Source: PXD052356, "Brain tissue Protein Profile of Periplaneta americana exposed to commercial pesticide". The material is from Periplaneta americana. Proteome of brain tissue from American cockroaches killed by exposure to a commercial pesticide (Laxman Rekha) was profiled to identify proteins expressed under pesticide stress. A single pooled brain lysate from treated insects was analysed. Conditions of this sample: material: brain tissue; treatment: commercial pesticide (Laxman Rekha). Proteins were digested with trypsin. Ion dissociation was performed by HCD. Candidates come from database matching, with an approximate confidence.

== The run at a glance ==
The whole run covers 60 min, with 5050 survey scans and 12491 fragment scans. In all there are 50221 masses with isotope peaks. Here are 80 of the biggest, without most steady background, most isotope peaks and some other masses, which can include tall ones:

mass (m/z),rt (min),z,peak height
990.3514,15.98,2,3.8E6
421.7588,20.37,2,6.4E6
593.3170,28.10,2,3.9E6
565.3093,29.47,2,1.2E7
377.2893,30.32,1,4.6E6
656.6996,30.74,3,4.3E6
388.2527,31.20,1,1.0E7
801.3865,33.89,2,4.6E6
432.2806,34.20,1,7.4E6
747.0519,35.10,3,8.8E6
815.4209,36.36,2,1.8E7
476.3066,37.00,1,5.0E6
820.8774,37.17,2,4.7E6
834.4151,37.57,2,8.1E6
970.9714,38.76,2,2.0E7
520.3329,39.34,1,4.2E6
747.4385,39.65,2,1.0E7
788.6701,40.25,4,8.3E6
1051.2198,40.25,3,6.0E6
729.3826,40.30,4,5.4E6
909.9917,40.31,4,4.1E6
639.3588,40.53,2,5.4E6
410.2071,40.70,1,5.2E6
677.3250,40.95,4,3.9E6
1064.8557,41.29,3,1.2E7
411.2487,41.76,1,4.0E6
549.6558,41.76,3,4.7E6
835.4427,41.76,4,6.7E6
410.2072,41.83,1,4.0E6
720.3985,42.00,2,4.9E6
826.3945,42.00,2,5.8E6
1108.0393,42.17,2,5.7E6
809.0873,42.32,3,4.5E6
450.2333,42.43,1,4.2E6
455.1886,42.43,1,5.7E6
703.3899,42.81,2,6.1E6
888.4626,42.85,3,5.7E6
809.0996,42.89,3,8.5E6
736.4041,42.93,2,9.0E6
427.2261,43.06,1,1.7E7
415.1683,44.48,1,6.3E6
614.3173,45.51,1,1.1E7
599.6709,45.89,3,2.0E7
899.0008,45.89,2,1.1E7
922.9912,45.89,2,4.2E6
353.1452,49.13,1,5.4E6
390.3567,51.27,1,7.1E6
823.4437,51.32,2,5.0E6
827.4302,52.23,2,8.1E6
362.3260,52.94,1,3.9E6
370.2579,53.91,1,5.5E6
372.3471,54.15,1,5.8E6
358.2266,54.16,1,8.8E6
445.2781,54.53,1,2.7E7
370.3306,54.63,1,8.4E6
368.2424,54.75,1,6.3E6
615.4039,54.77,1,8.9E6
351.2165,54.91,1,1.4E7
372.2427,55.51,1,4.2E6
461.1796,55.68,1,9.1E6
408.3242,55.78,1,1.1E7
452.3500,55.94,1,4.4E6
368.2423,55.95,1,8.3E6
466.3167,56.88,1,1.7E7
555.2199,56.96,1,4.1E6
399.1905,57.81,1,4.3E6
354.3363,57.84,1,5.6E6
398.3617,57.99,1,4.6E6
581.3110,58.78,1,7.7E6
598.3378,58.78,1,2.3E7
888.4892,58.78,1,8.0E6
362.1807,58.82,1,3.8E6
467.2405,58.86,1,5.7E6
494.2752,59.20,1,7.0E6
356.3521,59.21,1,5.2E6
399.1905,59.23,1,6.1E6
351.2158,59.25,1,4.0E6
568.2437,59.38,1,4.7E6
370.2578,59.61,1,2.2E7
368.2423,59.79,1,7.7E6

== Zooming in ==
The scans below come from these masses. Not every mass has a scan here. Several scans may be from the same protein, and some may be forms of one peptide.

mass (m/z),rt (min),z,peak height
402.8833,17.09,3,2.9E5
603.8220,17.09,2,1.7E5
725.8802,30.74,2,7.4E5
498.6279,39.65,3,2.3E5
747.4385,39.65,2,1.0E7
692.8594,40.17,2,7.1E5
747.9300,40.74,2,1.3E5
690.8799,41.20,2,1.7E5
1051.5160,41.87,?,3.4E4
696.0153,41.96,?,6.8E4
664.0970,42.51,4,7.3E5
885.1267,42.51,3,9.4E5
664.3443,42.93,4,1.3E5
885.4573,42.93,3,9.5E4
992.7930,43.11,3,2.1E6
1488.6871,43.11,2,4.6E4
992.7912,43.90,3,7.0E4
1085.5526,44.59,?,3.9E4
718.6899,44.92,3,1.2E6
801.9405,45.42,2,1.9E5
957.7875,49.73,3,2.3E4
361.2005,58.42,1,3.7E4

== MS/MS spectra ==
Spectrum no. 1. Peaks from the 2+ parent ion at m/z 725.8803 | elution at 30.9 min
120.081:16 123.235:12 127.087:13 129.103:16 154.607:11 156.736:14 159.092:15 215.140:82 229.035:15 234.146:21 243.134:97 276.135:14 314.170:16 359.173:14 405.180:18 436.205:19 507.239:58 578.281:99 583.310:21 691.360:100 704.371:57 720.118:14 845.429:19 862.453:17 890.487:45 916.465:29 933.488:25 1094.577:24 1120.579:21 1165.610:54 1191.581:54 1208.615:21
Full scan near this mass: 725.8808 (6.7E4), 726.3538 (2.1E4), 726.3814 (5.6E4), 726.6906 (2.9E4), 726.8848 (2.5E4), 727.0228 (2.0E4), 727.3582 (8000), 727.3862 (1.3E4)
Peak annotations: 234.146 [y2 +SK]; 436.205 [y4 +SD]; 507.239 [y5 +A]; 578.281 [y6 +A]; 691.360 [y7 +L]; 862.453 [y8 +K[Carbamyl]]; 933.488 [y9 +A]; 1208.615 [y12 +AGF]; 243.134 [b2 +LE]; 314.170 [b3 +A]; 129.103 [y1-H2O]; 845.429 [y8-NH3]; 916.465 [y9-NH3]; 1120.579 [y11-NH3]; 1191.581 [y12-NH3]; 215.140 [a2]; 276.135 [internal AGF]; 120.081 [immonium F]
Match: LEAGFAK[Carbamyl]LAASDSK (90%)
Source protein: arginine kinase (Argk, A1KY39)

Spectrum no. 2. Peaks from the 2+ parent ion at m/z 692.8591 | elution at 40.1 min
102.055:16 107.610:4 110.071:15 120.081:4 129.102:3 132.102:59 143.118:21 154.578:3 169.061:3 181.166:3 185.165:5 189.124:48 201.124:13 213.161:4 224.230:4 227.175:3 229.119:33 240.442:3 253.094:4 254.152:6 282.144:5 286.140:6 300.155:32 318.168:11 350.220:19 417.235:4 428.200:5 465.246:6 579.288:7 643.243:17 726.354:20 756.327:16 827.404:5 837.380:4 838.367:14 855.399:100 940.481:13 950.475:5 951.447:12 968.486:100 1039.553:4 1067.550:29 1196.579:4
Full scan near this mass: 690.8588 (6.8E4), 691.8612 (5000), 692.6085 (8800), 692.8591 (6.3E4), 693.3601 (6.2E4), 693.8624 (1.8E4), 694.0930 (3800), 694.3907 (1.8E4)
Peak annotations: 132.102 [y1 +L]; 189.124 [y2 +G]; 318.168 [y3 +E]; 417.235 [y4 +V]; 213.161 [b2 +VI]; 350.220 [b3 +H]; 465.246 [b4 +D]; 579.288 [b5 +N]; 726.354 [b6 +F]; 855.399 [b7 +E]; 428.200 [b7++]; 968.486 [b8 +I]; 1067.550 [b9 +V]; 300.155 [y3-H2O]; 838.367 [b7-NH3]; 950.475 [b8-H2O]; 185.165 [a2]; 827.404 [a7]; 1039.553 [a9]; 201.124 [internal VE-CO]; 229.119 [internal VE]; 253.094 [internal HD]; 286.140 [internal VEG]; 102.055 [immonium E]; 110.071 [immonium H]; 120.081 [immonium F]
Match: VIHDNFEIVEGL (99%)
Source protein: Glyceraldehyde-3-phosphate dehydrogenase (A0A2P0XIG5)

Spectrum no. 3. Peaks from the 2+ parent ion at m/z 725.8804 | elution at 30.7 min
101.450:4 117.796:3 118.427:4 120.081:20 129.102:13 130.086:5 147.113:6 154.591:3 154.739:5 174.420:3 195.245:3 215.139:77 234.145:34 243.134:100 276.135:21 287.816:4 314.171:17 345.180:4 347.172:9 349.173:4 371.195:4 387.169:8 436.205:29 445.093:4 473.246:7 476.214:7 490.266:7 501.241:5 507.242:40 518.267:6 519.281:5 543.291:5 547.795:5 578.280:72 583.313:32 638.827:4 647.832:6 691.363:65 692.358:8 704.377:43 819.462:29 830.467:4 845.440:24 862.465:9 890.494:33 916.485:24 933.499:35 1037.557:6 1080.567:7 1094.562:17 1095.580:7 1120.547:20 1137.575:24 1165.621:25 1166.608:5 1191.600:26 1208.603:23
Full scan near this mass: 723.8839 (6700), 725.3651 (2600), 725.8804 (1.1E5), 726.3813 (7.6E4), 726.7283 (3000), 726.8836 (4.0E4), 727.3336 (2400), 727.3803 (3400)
Same precursor as scan 1 and at about the same time. Shared peaks include that scan's b3, y2, y4, y5, y6, y7, y8 and y9.
Peak annotations: 147.113 [y1 +K]; 234.145 [y2 +S]; 349.173 [y3 +D]; 436.205 [y4 +S]; 507.242 [y5 +A]; 578.280 [y6 +A]; 691.363 [y7 +L]; 862.465 [y8 +K[Carbamyl]]; 933.499 [y9 +A]; 1080.567 [y10 +F]; 243.134 [b2 +LE]; 314.171 [b3 +A]; 371.195 [b4 +G]; 518.267 [b5 +F]; 129.102 [y1-H2O]; 130.086 [y1-NH3]; 845.440 [y8-NH3]; 916.485 [y9-NH3]; 1191.600 [y12-NH3]; 543.291 [b11-NH3++]; 215.139 [a2]; 490.266 [a5]; 276.135 [internal AGF]; 347.172 [internal AGFA]; 120.081 [immonium F]
Match: LEAGFAK[Carbamyl]LAASDSK (90%)
Source protein: arginine kinase (Argk, A1KY39)

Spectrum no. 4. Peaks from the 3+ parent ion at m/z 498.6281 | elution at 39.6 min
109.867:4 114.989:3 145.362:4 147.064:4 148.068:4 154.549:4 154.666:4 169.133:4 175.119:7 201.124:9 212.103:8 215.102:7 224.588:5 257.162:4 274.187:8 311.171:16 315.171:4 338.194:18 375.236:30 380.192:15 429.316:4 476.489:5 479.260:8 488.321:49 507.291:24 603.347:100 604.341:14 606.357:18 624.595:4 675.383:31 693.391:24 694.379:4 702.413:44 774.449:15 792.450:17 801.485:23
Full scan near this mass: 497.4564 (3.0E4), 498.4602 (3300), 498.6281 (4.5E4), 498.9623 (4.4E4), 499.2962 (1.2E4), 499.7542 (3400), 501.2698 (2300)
Peak annotations: 175.119 [y1 +R]; 274.187 [y2 +V]; 375.236 [y3 +T]; 488.321 [y4 +L]; 603.347 [y5 +D]; 702.413 [y6 +V]; 801.485 [y7 +V]; 507.291 [b5]; 606.357 [b6 +V]; 693.391 [b7 +S]; 792.450 [b8 +V]; 257.162 [y2-NH3]; 675.383 [b7-H2O]; 774.449 [b8-H2O]; 169.133 [a2]; 201.124 [internal TV]; 212.103 [internal PN]; 215.102 [internal VD]; 311.171 [internal VPN]
Match: VPVPNVSVVDLTVR (99%)
Source protein: Glyceraldehyde-3-phosphate dehydrogenase (A0A2P0XIG5)

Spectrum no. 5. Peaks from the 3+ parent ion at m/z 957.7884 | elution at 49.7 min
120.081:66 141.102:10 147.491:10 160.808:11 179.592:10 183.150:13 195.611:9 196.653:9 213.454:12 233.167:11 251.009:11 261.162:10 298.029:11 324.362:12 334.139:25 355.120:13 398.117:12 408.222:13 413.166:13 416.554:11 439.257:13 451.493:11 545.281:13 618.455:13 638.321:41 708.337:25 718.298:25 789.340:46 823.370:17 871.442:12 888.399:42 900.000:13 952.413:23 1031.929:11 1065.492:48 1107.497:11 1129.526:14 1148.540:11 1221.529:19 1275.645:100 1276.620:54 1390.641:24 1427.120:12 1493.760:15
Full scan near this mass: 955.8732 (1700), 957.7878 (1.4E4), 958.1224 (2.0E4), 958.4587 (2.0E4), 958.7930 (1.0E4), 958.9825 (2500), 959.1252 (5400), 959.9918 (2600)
Peak annotations: 408.222 [y4]; 545.281 [y5 +H]; 708.337 [y6 +Y]; 823.370 [y7 +D]; 952.413 [y8 +E]; 1065.492 [y9 +I]; 1275.645 [y11 +PI]; 638.321 [y11++]; 1390.641 [y12 +D]; 718.298 [b7]; 789.340 [b8 +A]; 888.399 [b9 +V]; 1221.529 [b12 +FAD]; 141.102 [a2]; 334.139 [internal FAD]; 413.166 [internal PDAE]; 120.081 [immonium F]
Match: APDAEAYAVFADLFDPIIEDYHGGFK (90%)
Source protein: arginine kinase (Argk, A1KY39)

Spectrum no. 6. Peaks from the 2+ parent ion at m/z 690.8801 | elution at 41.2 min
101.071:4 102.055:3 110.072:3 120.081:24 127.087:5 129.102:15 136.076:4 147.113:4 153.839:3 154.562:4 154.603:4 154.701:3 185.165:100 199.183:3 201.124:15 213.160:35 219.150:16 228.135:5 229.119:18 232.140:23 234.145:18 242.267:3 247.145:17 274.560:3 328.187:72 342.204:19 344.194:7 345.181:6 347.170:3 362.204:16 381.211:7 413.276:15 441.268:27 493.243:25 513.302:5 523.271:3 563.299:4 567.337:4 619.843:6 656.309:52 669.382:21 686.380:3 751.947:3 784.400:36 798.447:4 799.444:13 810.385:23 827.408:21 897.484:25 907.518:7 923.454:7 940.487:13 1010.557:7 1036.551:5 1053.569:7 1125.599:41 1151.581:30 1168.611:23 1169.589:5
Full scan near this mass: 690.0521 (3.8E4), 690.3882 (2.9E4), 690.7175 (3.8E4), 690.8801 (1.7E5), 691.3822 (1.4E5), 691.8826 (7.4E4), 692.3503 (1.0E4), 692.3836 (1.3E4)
Peak annotations: 147.113 [y1 +K]; 234.145 [y2 +S]; 362.204 [y3 +Q]; 493.243 [y4 +M]; 656.309 [y5 +Y]; 827.408 [y6 +K[Carbamyl]]; 940.487 [y7 +I]; 1053.569 [y8 +L]; 1168.611 [y9 +D]; 213.160 [b2 +VI]; 328.187 [b3 +D]; 441.268 [b4 +L]; 129.102 [y1-H2O]; 344.194 [y3-H2O]; 345.181 [y3-NH3]; 810.385 [y6-NH3]; 923.454 [y7-NH3]; 1036.551 [y8-NH3]; 1151.581 [y9-NH3]; 185.165 [a2]; 413.276 [a4]; 201.124 [internal ID-CO]; 229.119 [internal ID]; 342.204 [internal IDL]; 513.302 [internal DLIK[Carbamyl]]; 101.071 [immonium Q]; 136.076 [immonium Y]
Match: VIDLIK[Carbamyl]YMQSK (90%)
Source protein: Glyceraldehyde-3-phosphate dehydrogenase (A0A2P0XIG5)

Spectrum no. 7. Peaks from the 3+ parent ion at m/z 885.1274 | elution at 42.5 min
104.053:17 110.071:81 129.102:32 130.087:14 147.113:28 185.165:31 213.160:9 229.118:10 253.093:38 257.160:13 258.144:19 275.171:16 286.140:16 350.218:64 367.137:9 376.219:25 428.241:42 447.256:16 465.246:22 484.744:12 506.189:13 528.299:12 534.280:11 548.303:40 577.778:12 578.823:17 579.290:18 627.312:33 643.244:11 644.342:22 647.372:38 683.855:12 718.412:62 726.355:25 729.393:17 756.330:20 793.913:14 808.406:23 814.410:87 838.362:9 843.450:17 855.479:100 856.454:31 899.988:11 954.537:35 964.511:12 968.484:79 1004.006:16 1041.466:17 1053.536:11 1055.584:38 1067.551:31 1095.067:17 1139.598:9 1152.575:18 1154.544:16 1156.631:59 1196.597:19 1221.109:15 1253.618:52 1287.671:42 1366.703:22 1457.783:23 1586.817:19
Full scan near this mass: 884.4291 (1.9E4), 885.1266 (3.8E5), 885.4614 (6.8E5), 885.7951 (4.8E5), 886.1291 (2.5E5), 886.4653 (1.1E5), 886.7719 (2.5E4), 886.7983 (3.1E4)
Against scan 2, this peptide measures about 1268.66 Da heavier. Shared peaks include that scan's b2, b3, b4, b5, b6, b8 and b9. Moved by the same mass: that scan's y2 to 1457.783 (y14 here), y3 to 1586.817 (y15 here).
Peak annotations: 147.113 [y1 +K]; 275.171 [y2 +Q]; 376.219 [y3 +T]; 447.256 [y4 +A]; 548.303 [y5 +T]; 647.372 [y6 +V]; 718.412 [y7 +A]; 428.241 [y8++ +H]; 954.537 [y9 +V]; 1055.584 [y10 +T]; 528.299 [y10++]; 1156.631 [y11 +T]; 578.823 [y11++]; 1287.671 [y12 +M]; 644.342 [y12++]; 1457.783 [y14 +GL]; 729.393 [y14++]; 1586.817 [y15 +E]; 793.913 [y15++]; 843.450 [y16++ +V]; 899.988 [y17++ +I]; 964.511 [y18++ +E]; 1095.067 [y20++ +NF]; 1152.575 [y21++ +D]; 1221.109 [y22++ +H]; 814.410 [y22+++]; 213.160 [b2 +VI]; 350.218 [b3 +H]; 465.246 [b4 +D]; 579.290 [b5 +N]; 726.355 [b6 +F]; 968.484 [b8 +EI]; 484.744 [b8++]; 1067.551 [b9 +V]; 534.280 [b9++]; 1196.597 [b10 +E]; 1253.618 [b11 +G]; 627.312 [b11++]; 1366.703 [b12 +L]; 683.855 [b12++]; 1004.006 [b18++]; 1053.536 [b19++ +V]; 129.102 [y1-H2O]; 130.087 [y1-NH3]; 257.160 [y2-H2O]; 258.144 [y2-NH3]; 185.165 [a2]; 229.118 [internal VE]; 253.093 [internal HD]; 286.140 [internal VEG]; 367.137 [internal HDN]; 506.189 [internal DNFE]; 104.053 [immonium M]; 110.071 [immonium H]
Match: VIHDNFEIVEGLMTTVHAVTATQK (99%)
Source protein: Glyceraldehyde-3-phosphate dehydrogenase (A0A2P0XIG5)

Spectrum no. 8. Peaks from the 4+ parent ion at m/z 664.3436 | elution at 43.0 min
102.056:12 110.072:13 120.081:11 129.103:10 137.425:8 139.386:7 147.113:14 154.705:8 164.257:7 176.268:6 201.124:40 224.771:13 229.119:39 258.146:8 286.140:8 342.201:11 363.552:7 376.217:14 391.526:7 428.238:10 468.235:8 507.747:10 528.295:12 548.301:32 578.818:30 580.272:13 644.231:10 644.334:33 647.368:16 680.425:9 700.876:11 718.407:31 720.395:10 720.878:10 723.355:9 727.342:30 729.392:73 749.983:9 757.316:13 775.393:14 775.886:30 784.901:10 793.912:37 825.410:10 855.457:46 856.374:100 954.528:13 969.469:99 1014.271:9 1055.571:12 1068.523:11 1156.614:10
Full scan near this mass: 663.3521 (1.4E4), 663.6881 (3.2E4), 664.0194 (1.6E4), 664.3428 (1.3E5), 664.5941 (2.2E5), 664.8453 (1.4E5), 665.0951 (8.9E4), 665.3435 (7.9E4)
Compared with scan 7, this peptide measures about 0.98 Da heavier. Recurring here: that scan's y9, y10, y10++, y11, y11++, y12++, y14++ and y15++. Moved by the same mass: scan 7's b5 to 580.272, b6 to 727.342, b8 to 969.469, b9 to 1068.523.
Peak annotations: 147.113 [y1 +K]; 376.217 [y3 +TQ]; 548.301 [y5 +TA]; 647.368 [y6 +V]; 718.407 [y7 +A]; 855.457 [y8 +H]; 428.238 [y8++]; 954.528 [y9 +V]; 1055.571 [y10 +T]; 528.295 [y10++]; 1156.614 [y11 +T]; 578.818 [y11++]; 644.334 [y12++ +M]; 700.876 [y13++ +L]; 729.392 [y14++ +G]; 793.912 [y15++ +E]; 580.272 [b5]; 727.342 [b6 +F]; 856.374 [b7 +E]; 969.469 [b8 +I]; 1068.523 [b9 +V]; 129.103 [y1-H2O]; 258.146 [y2-NH3]; 720.395 [y14-H2O++]; 720.878 [y14-NH3++]; 784.901 [y15-H2O++]; 201.124 [internal TV]; 229.119 [internal VE]; 286.140 [internal VEG]; 342.201 [internal EIV]; 102.056 [immonium E]; 110.072 [immonium H]; 120.081 [immonium F]
Match: VIHDN[Deamidated]FEIVEGLMTTVHAVTATQK (95%)
Source protein: Glyceraldehyde-3-phosphate dehydrogenase (A0A2P0XIG5)

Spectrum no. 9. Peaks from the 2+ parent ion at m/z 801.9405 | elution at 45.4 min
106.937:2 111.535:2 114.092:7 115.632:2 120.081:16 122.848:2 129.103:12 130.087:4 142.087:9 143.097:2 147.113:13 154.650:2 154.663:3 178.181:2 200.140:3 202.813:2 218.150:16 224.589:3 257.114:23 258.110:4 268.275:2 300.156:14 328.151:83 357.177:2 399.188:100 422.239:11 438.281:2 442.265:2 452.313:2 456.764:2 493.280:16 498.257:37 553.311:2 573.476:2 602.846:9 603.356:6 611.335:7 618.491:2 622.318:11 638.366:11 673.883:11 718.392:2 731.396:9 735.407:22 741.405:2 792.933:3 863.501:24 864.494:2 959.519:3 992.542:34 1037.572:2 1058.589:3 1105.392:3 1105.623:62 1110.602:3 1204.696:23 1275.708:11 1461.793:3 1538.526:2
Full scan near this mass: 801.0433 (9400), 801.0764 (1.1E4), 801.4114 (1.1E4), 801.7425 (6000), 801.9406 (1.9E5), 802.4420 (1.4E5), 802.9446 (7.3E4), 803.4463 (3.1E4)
Peak annotations: 147.113 [y1 +K]; 218.150 [y2 +A]; 422.239 [y4 +GF]; 493.280 [y5 +A]; 622.318 [y6 +E]; 735.407 [y7 +L]; 863.501 [y8 +K]; 992.542 [y9 +E]; 1105.623 [y10 +L]; 553.311 [y10++]; 1204.696 [y11 +V]; 602.846 [y11++]; 1275.708 [y12 +A]; 638.366 [y12++]; 673.883 [y13++ +A]; 1461.793 [y14 +D]; 731.396 [y14++]; 142.087 [b1 +[Acetyl]-V]; 257.114 [b2 +D]; 328.151 [b3 +A]; 399.188 [b4 +A]; 498.257 [b5 +V]; 611.335 [b6 +L]; 1110.602 [b10]; 129.103 [y1-H2O]; 130.087 [y1-NH3]; 200.140 [y2-H2O]; 114.092 [a1]; 300.156 [a3]; 792.933 [parent-H2O++]; 258.110 [internal DAA]; 357.177 [internal DAAV]; 442.265 [internal KLEA]; 120.081 [immonium F]
Match: [Acetyl]-VDAAVLEKLEAGFAK (99%)
Source protein: arginine kinase (Argk, A1KY39)

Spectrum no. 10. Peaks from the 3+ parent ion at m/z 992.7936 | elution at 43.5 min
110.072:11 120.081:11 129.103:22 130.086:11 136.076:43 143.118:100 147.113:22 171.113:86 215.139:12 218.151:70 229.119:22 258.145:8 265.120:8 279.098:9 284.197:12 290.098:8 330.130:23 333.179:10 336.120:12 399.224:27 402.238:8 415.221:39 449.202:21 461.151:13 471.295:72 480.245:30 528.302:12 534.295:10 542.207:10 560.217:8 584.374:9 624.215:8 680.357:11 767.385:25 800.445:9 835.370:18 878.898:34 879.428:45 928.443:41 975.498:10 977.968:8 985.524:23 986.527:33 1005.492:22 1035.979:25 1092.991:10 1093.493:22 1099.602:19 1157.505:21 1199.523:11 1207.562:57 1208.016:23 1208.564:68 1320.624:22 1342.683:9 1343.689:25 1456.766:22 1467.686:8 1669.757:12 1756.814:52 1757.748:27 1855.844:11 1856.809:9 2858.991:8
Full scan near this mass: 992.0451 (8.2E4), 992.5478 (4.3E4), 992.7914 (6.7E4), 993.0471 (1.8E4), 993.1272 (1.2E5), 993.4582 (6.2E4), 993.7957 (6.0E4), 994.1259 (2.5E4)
Peak annotations: 147.113 [y1 +K]; 218.151 [y2 +A]; 333.179 [y3 +D]; 480.245 [y4 +F]; 680.357 [y6 +SI]; 767.385 [y7 +S]; 1005.492 [y9 +TH]; 1207.562 [y11 +SD]; 1320.624 [y12 +I]; 1467.686 [y13 +F]; 1669.757 [y15 +SD]; 835.370 [y15++]; 1756.814 [y16 +S]; 878.898 [y16++]; 1855.844 [y17 +V]; 928.443 [y17++]; 977.968 [y18++ +V]; 1092.991 [y20++ +DD]; 1157.505 [y21++ +E]; 1208.016 [y22++ +T]; 171.113 [b2 +GI]; 284.197 [b3 +L]; 399.224 [b4 +D]; 1856.809 [b17]; 129.103 [y1-H2O]; 130.086 [y1-NH3]; 1199.523 [y22-NH3++]; 143.118 [a2]; 229.119 [internal LD]; 279.098 [internal DY]; 290.098 [internal SSD]; 330.130 [internal DDV]; 461.151 [internal TEDD]; 110.072 [immonium H]; 120.081 [immonium F]; 136.076 [immonium Y]; 1093.493 [y20++ 13C]; 1208.564 [y11 13C]
Match: GILDYTEDDVVSSDFISDTHSSIFDAK (99%)
Source protein: Glyceraldehyde-3-phosphate dehydrogenase (A0A2P0XIG5)

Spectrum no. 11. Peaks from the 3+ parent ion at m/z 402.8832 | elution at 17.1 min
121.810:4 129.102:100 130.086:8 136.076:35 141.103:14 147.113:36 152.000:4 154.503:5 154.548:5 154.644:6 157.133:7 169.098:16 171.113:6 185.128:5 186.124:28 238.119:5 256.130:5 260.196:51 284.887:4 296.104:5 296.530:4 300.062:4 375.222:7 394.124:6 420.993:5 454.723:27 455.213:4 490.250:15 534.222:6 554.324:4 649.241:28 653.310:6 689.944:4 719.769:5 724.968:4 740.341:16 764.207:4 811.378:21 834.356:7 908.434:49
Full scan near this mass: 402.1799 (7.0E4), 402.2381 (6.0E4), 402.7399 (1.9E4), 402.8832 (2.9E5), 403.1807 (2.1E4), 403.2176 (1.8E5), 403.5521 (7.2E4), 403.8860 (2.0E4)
Peak annotations: 147.113 [y1 +K]; 260.196 [y2 +I]; 375.222 [y3 +D]; 490.250 [y4 +D]; 653.310 [y5 +Y]; 740.341 [y6 +S]; 811.378 [y7 +A]; 908.434 [y8 +P]; 454.723 [y8++]; 171.113 [b2 +LG]; 554.324 [b6]; 129.102 [y1-H2O]; 130.086 [y1-NH3]; 141.103 [b3-H2O++]; 169.098 [internal PA]; 186.124 [internal GK]; 238.119 [internal PAS-H2O]; 256.130 [internal PAS]; 394.124 [internal YDD]; 534.222 [internal PASYD]; 649.241 [internal PASYDD]; 136.076 [immonium Y]
Match: LGKPASYDDIK (99%)
Source protein: Glyceraldehyde-3-phosphate dehydrogenase (A0A2P0XIG5)

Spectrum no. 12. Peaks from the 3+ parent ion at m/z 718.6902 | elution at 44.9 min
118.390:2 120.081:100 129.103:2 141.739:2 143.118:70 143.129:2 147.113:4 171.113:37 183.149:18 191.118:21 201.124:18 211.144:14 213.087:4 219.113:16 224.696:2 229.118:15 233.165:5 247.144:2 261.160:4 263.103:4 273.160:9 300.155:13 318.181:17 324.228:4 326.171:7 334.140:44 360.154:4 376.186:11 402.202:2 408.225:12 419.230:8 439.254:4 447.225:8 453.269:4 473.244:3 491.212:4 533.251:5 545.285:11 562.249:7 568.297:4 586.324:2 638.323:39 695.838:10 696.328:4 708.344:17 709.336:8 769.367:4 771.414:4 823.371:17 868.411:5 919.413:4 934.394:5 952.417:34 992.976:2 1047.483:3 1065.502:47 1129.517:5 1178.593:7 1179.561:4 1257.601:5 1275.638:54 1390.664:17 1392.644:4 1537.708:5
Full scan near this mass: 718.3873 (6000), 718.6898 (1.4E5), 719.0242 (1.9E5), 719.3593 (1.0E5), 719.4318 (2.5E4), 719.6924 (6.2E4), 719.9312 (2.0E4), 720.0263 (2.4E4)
Relative to scan 5, the neutral mass is about 717.29 Da lighter. Shared peaks include that scan's y5, y6, y7, y8, y9, y11, y11++ and y12.
Peak annotations: 147.113 [y1 +K]; 408.225 [y4 +GGF]; 545.285 [y5 +H]; 708.344 [y6 +Y]; 823.371 [y7 +D]; 952.417 [y8 +E]; 1065.502 [y9 +I]; 533.251 [y9++]; 1178.593 [y10 +I]; 1275.638 [y11 +P]; 638.323 [y11++]; 1390.664 [y12 +D]; 695.838 [y12++]; 769.367 [y13++ +F]; 171.113 [b2 +AV]; 318.181 [b3 +F]; 129.103 [y1-H2O]; 1047.483 [y9-H2O]; 143.118 [a2]; 183.149 [internal PI-CO]; 191.118 [internal FA-CO]; 201.124 [internal DL-CO]; 211.144 [internal PI]; 213.087 [internal DP]; 219.113 [internal FA]; 229.118 [internal DL]; 233.165 [internal LF-CO]; 247.144 [internal VF]; 261.160 [internal LF]; 263.103 [internal FD]; 300.155 [internal ADL]; 324.228 [internal PII]; 326.171 [internal DPI]; 334.140 [internal FAD]; 360.154 [internal FDP]; 376.186 [internal DLF]; 439.254 [internal DPII]; 447.225 [internal FADL]; 453.269 [internal PIIE]; 491.212 [internal DLFD]; 568.297 [internal PIIED]; 120.081 [immonium F]
Match: AVFADLFDPIIEDYHGGFK (99%)
Source protein: arginine kinase (Argk, A1KY39)

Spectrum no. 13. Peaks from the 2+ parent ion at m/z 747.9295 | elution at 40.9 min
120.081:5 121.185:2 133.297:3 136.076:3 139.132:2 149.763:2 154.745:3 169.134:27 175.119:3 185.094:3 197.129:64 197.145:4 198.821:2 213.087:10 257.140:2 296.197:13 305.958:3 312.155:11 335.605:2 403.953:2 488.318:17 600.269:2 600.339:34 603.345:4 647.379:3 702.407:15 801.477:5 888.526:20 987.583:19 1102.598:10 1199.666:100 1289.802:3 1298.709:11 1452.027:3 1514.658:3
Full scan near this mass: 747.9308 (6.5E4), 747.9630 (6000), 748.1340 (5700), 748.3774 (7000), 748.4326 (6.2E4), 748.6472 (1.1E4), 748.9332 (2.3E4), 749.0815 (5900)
Compared with scan 4, this peptide measures about 0.98 Da heavier. Recurring here: scan 4's y1, y4, y5, y6 and y7.
Peak annotations: 175.119 [y1 +R]; 488.318 [y4 +LTV]; 603.345 [y5 +D]; 702.407 [y6 +V]; 801.477 [y7 +V]; 888.526 [y8 +S]; 987.583 [y9 +V]; 1102.598 [y10 +N[Deamidated]]; 1199.666 [y11 +P]; 600.339 [y11++]; 1298.709 [y12 +V]; 197.129 [b2 +VP]; 296.197 [b3 +V]; 169.134 [a2]; 185.094 [internal PN[Deamidated]-CO]; 213.087 [internal PN[Deamidated]]; 312.155 [internal VPN[Deamidated]]
Match: VPVPN[Deamidated]VSVVDLTVR (99%)
Source protein: Glyceraldehyde-3-phosphate dehydrogenase (A0A2P0XIG5)

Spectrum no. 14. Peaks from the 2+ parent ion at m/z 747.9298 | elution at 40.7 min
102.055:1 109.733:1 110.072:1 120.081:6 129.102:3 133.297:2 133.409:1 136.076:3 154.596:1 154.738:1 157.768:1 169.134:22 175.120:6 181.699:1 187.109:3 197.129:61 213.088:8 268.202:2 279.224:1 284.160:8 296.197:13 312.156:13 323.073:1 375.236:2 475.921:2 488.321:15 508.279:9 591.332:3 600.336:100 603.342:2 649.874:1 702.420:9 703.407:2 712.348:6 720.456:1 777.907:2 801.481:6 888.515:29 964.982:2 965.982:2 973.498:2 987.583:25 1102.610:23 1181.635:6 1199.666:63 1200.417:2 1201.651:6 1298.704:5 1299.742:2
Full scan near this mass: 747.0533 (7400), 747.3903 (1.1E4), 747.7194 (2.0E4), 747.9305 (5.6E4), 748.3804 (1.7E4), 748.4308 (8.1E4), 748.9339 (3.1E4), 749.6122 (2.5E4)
Same precursor as scan 13 and at about the same time. The peaks in common include scan 13's y5, y6, y7, y8, y9, y10, y11 and y11++.
Peak annotations: 175.120 [y1 +R]; 375.236 [y3 +TV]; 488.321 [y4 +L]; 603.342 [y5 +D]; 702.420 [y6 +V]; 801.481 [y7 +V]; 888.515 [y8 +S]; 987.583 [y9 +V]; 1102.610 [y10 +N[Deamidated]]; 1199.666 [y11 +P]; 600.336 [y11++]; 649.874 [y12++ +V]; 197.129 [b2 +VP]; 296.197 [b3 +V]; 508.279 [b5 +PN[Deamidated]]; 591.332 [y11-H2O++]; 169.134 [a2]; 268.202 [a3]; 187.109 [internal VS]; 213.088 [internal PN[Deamidated]]; 312.156 [internal VPN[Deamidated]]
Match: VPVPN[Deamidated]VSVVDLTVR (99%)
Source protein: Glyceraldehyde-3-phosphate dehydrogenase (A0A2P0XIG5)

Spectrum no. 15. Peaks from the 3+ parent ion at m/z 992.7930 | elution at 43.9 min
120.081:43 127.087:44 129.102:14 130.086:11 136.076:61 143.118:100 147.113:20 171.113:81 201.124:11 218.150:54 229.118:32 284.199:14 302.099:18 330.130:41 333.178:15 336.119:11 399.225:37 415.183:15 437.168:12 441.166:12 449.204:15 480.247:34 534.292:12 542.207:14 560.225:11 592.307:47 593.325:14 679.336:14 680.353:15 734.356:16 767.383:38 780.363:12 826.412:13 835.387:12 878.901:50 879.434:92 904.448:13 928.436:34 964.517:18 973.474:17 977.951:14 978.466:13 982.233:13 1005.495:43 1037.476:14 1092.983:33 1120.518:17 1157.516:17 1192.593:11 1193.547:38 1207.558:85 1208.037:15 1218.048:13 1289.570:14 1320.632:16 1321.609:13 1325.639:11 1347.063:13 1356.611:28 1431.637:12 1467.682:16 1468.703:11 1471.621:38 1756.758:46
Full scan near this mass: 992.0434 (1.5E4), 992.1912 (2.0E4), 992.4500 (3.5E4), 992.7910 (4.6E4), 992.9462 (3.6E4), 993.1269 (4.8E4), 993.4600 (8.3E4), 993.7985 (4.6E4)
Same precursor as scan 10 and at about the same time. The peaks in common include that scan's y12, y13, y15++, y16++, y17++, y20++, y21++ and y22++.
Peak annotations: 147.113 [y1 +K]; 218.150 [y2 +A]; 333.178 [y3 +D]; 480.247 [y4 +F]; 593.325 [y5 +I]; 680.353 [y6 +S]; 767.383 [y7 +S]; 904.448 [y8 +H]; 1005.495 [y9 +T]; 1120.518 [y10 +D]; 1207.558 [y11 +S]; 1320.632 [y12 +I]; 1467.682 [y13 +F]; 734.356 [y13++]; 835.387 [y15++ +SD]; 878.901 [y16++ +S]; 928.436 [y17++ +V]; 1092.983 [y20++ +DDV]; 1157.516 [y21++ +E]; 1208.037 [y22++ +T]; 1289.570 [y23++ +Y]; 171.113 [b2 +GI]; 284.199 [b3 +L]; 399.225 [b4 +D]; 129.102 [y1-H2O]; 130.086 [y1-NH3]; 201.124 [y2-NH3]; 143.118 [a2]; 229.118 [internal LD]; 330.130 [internal DDV]; 437.168 [internal SSDF]; 120.081 [immonium F]; 136.076 [immonium Y]
Match: GILDYTEDDVVSSDFISDTHSSIFDAK (99%)
Source protein: Glyceraldehyde-3-phosphate dehydrogenase (A0A2P0XIG5)

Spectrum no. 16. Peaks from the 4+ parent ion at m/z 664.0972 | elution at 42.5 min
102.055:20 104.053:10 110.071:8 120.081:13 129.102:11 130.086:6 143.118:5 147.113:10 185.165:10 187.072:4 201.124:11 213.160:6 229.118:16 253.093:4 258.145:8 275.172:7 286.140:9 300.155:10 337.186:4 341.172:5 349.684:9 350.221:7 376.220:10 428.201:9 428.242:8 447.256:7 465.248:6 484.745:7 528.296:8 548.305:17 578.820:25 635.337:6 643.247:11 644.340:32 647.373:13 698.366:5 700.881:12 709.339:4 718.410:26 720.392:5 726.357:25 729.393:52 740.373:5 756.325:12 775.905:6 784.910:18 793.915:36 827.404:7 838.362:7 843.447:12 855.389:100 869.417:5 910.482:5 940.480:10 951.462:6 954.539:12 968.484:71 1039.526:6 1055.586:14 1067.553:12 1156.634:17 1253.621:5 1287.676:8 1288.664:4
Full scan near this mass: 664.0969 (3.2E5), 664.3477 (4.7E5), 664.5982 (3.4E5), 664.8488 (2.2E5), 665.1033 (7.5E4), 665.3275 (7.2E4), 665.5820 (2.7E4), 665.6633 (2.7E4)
The same neutral mass as scan 7, in a different charge state and at about the same time. Shared peaks include scan 7's y10++, y11, y11++, y12, y12++, y14++, y15++ and y16++.
Peak annotations: 147.113 [y1 +K]; 275.172 [y2 +Q]; 376.220 [y3 +T]; 447.256 [y4 +A]; 548.305 [y5 +T]; 647.373 [y6 +V]; 718.410 [y7 +A]; 428.242 [y8++ +H]; 954.539 [y9 +V]; 1055.586 [y10 +T]; 528.296 [y10++]; 1156.634 [y11 +T]; 578.820 [y11++]; 1287.676 [y12 +M]; 644.340 [y12++]; 700.881 [y13++ +L]; 729.393 [y14++ +G]; 793.915 [y15++ +E]; 843.447 [y16++ +V]; 213.160 [b2 +VI]; 350.221 [b3 +H]; 465.248 [b4 +D]; 726.357 [b6 +NF]; 428.201 [b7++ +E]; 968.484 [b8 +I]; 484.745 [b8++]; 1067.553 [b9 +V]; 1253.621 [b11 +EG]; 129.102 [y1-H2O]; 130.086 [y1-NH3]; 258.145 [y2-NH3]; 635.337 [y12-H2O++]; 720.392 [y14-H2O++]; 784.910 [y15-H2O++]; 951.462 [b8-NH3]; 740.373 [b13-H2O++]; 185.165 [a2]; 698.366 [a6]; 187.072 [internal EG]; 201.124 [internal TV]; 229.118 [internal VE]; 253.093 [internal HD]; 286.140 [internal VEG]; 300.155 [internal EGL]; 102.055 [immonium E]; 104.053 [immonium M]; 110.071 [immonium H]; 120.081 [immonium F]
Match: VIHDNFEIVEGLMTTVHAVTATQK (99%)
Source protein: Glyceraldehyde-3-phosphate dehydrogenase (A0A2P0XIG5)

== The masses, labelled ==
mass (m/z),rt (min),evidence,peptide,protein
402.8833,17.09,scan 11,LGKPASYDDIK,Glyceraldehyde-3-phosphate dehydrogenase (A0A2P0XIG5)
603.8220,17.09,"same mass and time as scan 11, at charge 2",LGKPASYDDIK,Glyceraldehyde-3-phosphate dehydrogenase (A0A2P0XIG5)
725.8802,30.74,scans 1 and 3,LEAGFAK[Carbamyl]LAASDSK,Argk
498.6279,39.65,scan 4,VPVPNVSVVDLTVR,Glyceraldehyde-3-phosphate dehydrogenase (A0A2P0XIG5)
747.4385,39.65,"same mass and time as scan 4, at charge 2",VPVPNVSVVDLTVR,Glyceraldehyde-3-phosphate dehydrogenase (A0A2P0XIG5)
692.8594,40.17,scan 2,VIHDNFEIVEGL,Glyceraldehyde-3-phosphate dehydrogenase (A0A2P0XIG5)
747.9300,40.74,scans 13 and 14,VPVPN[Deamidated]VSVVDLTVR,Glyceraldehyde-3-phosphate dehydrogenase (A0A2P0XIG5)
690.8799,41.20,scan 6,VIDLIK[Carbamyl]YMQSK,Glyceraldehyde-3-phosphate dehydrogenase (A0A2P0XIG5)
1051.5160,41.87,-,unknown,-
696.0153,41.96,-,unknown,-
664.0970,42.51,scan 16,VIHDNFEIVEGLMTTVHAVTATQK,Glyceraldehyde-3-phosphate dehydrogenase (A0A2P0XIG5)
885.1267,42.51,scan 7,VIHDNFEIVEGLMTTVHAVTATQK,Glyceraldehyde-3-phosphate dehydrogenase (A0A2P0XIG5)
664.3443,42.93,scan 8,VIHDN[Deamidated]FEIVEGLMTTVHAVTATQK,Glyceraldehyde-3-phosphate dehydrogenase (A0A2P0XIG5)
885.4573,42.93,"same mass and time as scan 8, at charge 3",VIHDN[Deamidated]FEIVEGLMTTVHAVTATQK,Glyceraldehyde-3-phosphate dehydrogenase (A0A2P0XIG5)
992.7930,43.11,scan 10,GILDYTEDDVVSSDFISDTHSSIFDAK,Glyceraldehyde-3-phosphate dehydrogenase (A0A2P0XIG5)
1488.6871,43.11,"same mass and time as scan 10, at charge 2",GILDYTEDDVVSSDFISDTHSSIFDAK,Glyceraldehyde-3-phosphate dehydrogenase (A0A2P0XIG5)
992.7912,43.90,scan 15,GILDYTEDDVVSSDFISDTHSSIFDAK,Glyceraldehyde-3-phosphate dehydrogenase (A0A2P0XIG5)
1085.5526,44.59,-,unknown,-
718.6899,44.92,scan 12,AVFADLFDPIIEDYHGGFK,Argk
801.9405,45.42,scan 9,[Acetyl]-VDAAVLEKLEAGFAK,Argk
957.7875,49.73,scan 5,APDAEAYAVFADLFDPIIEDYHGGFK,Argk
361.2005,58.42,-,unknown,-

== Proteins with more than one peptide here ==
- Scans 1, 3, 5, 9 and 12: 4 peptides of arginine kinase (Argk, A1KY39). These scans cover residues 2-23 and 69-94 of its 356 residues.
- Scans 2, 4, 6, 7, 8, 10, 11, 13, 14, 15 and 16: 6 peptides of Glyceraldehyde-3-phosphate dehydrogenase (A0A2P0XIG5). These scans cover residues 160-183, 232-256, 269-295 and 321-331 of its 332 residues.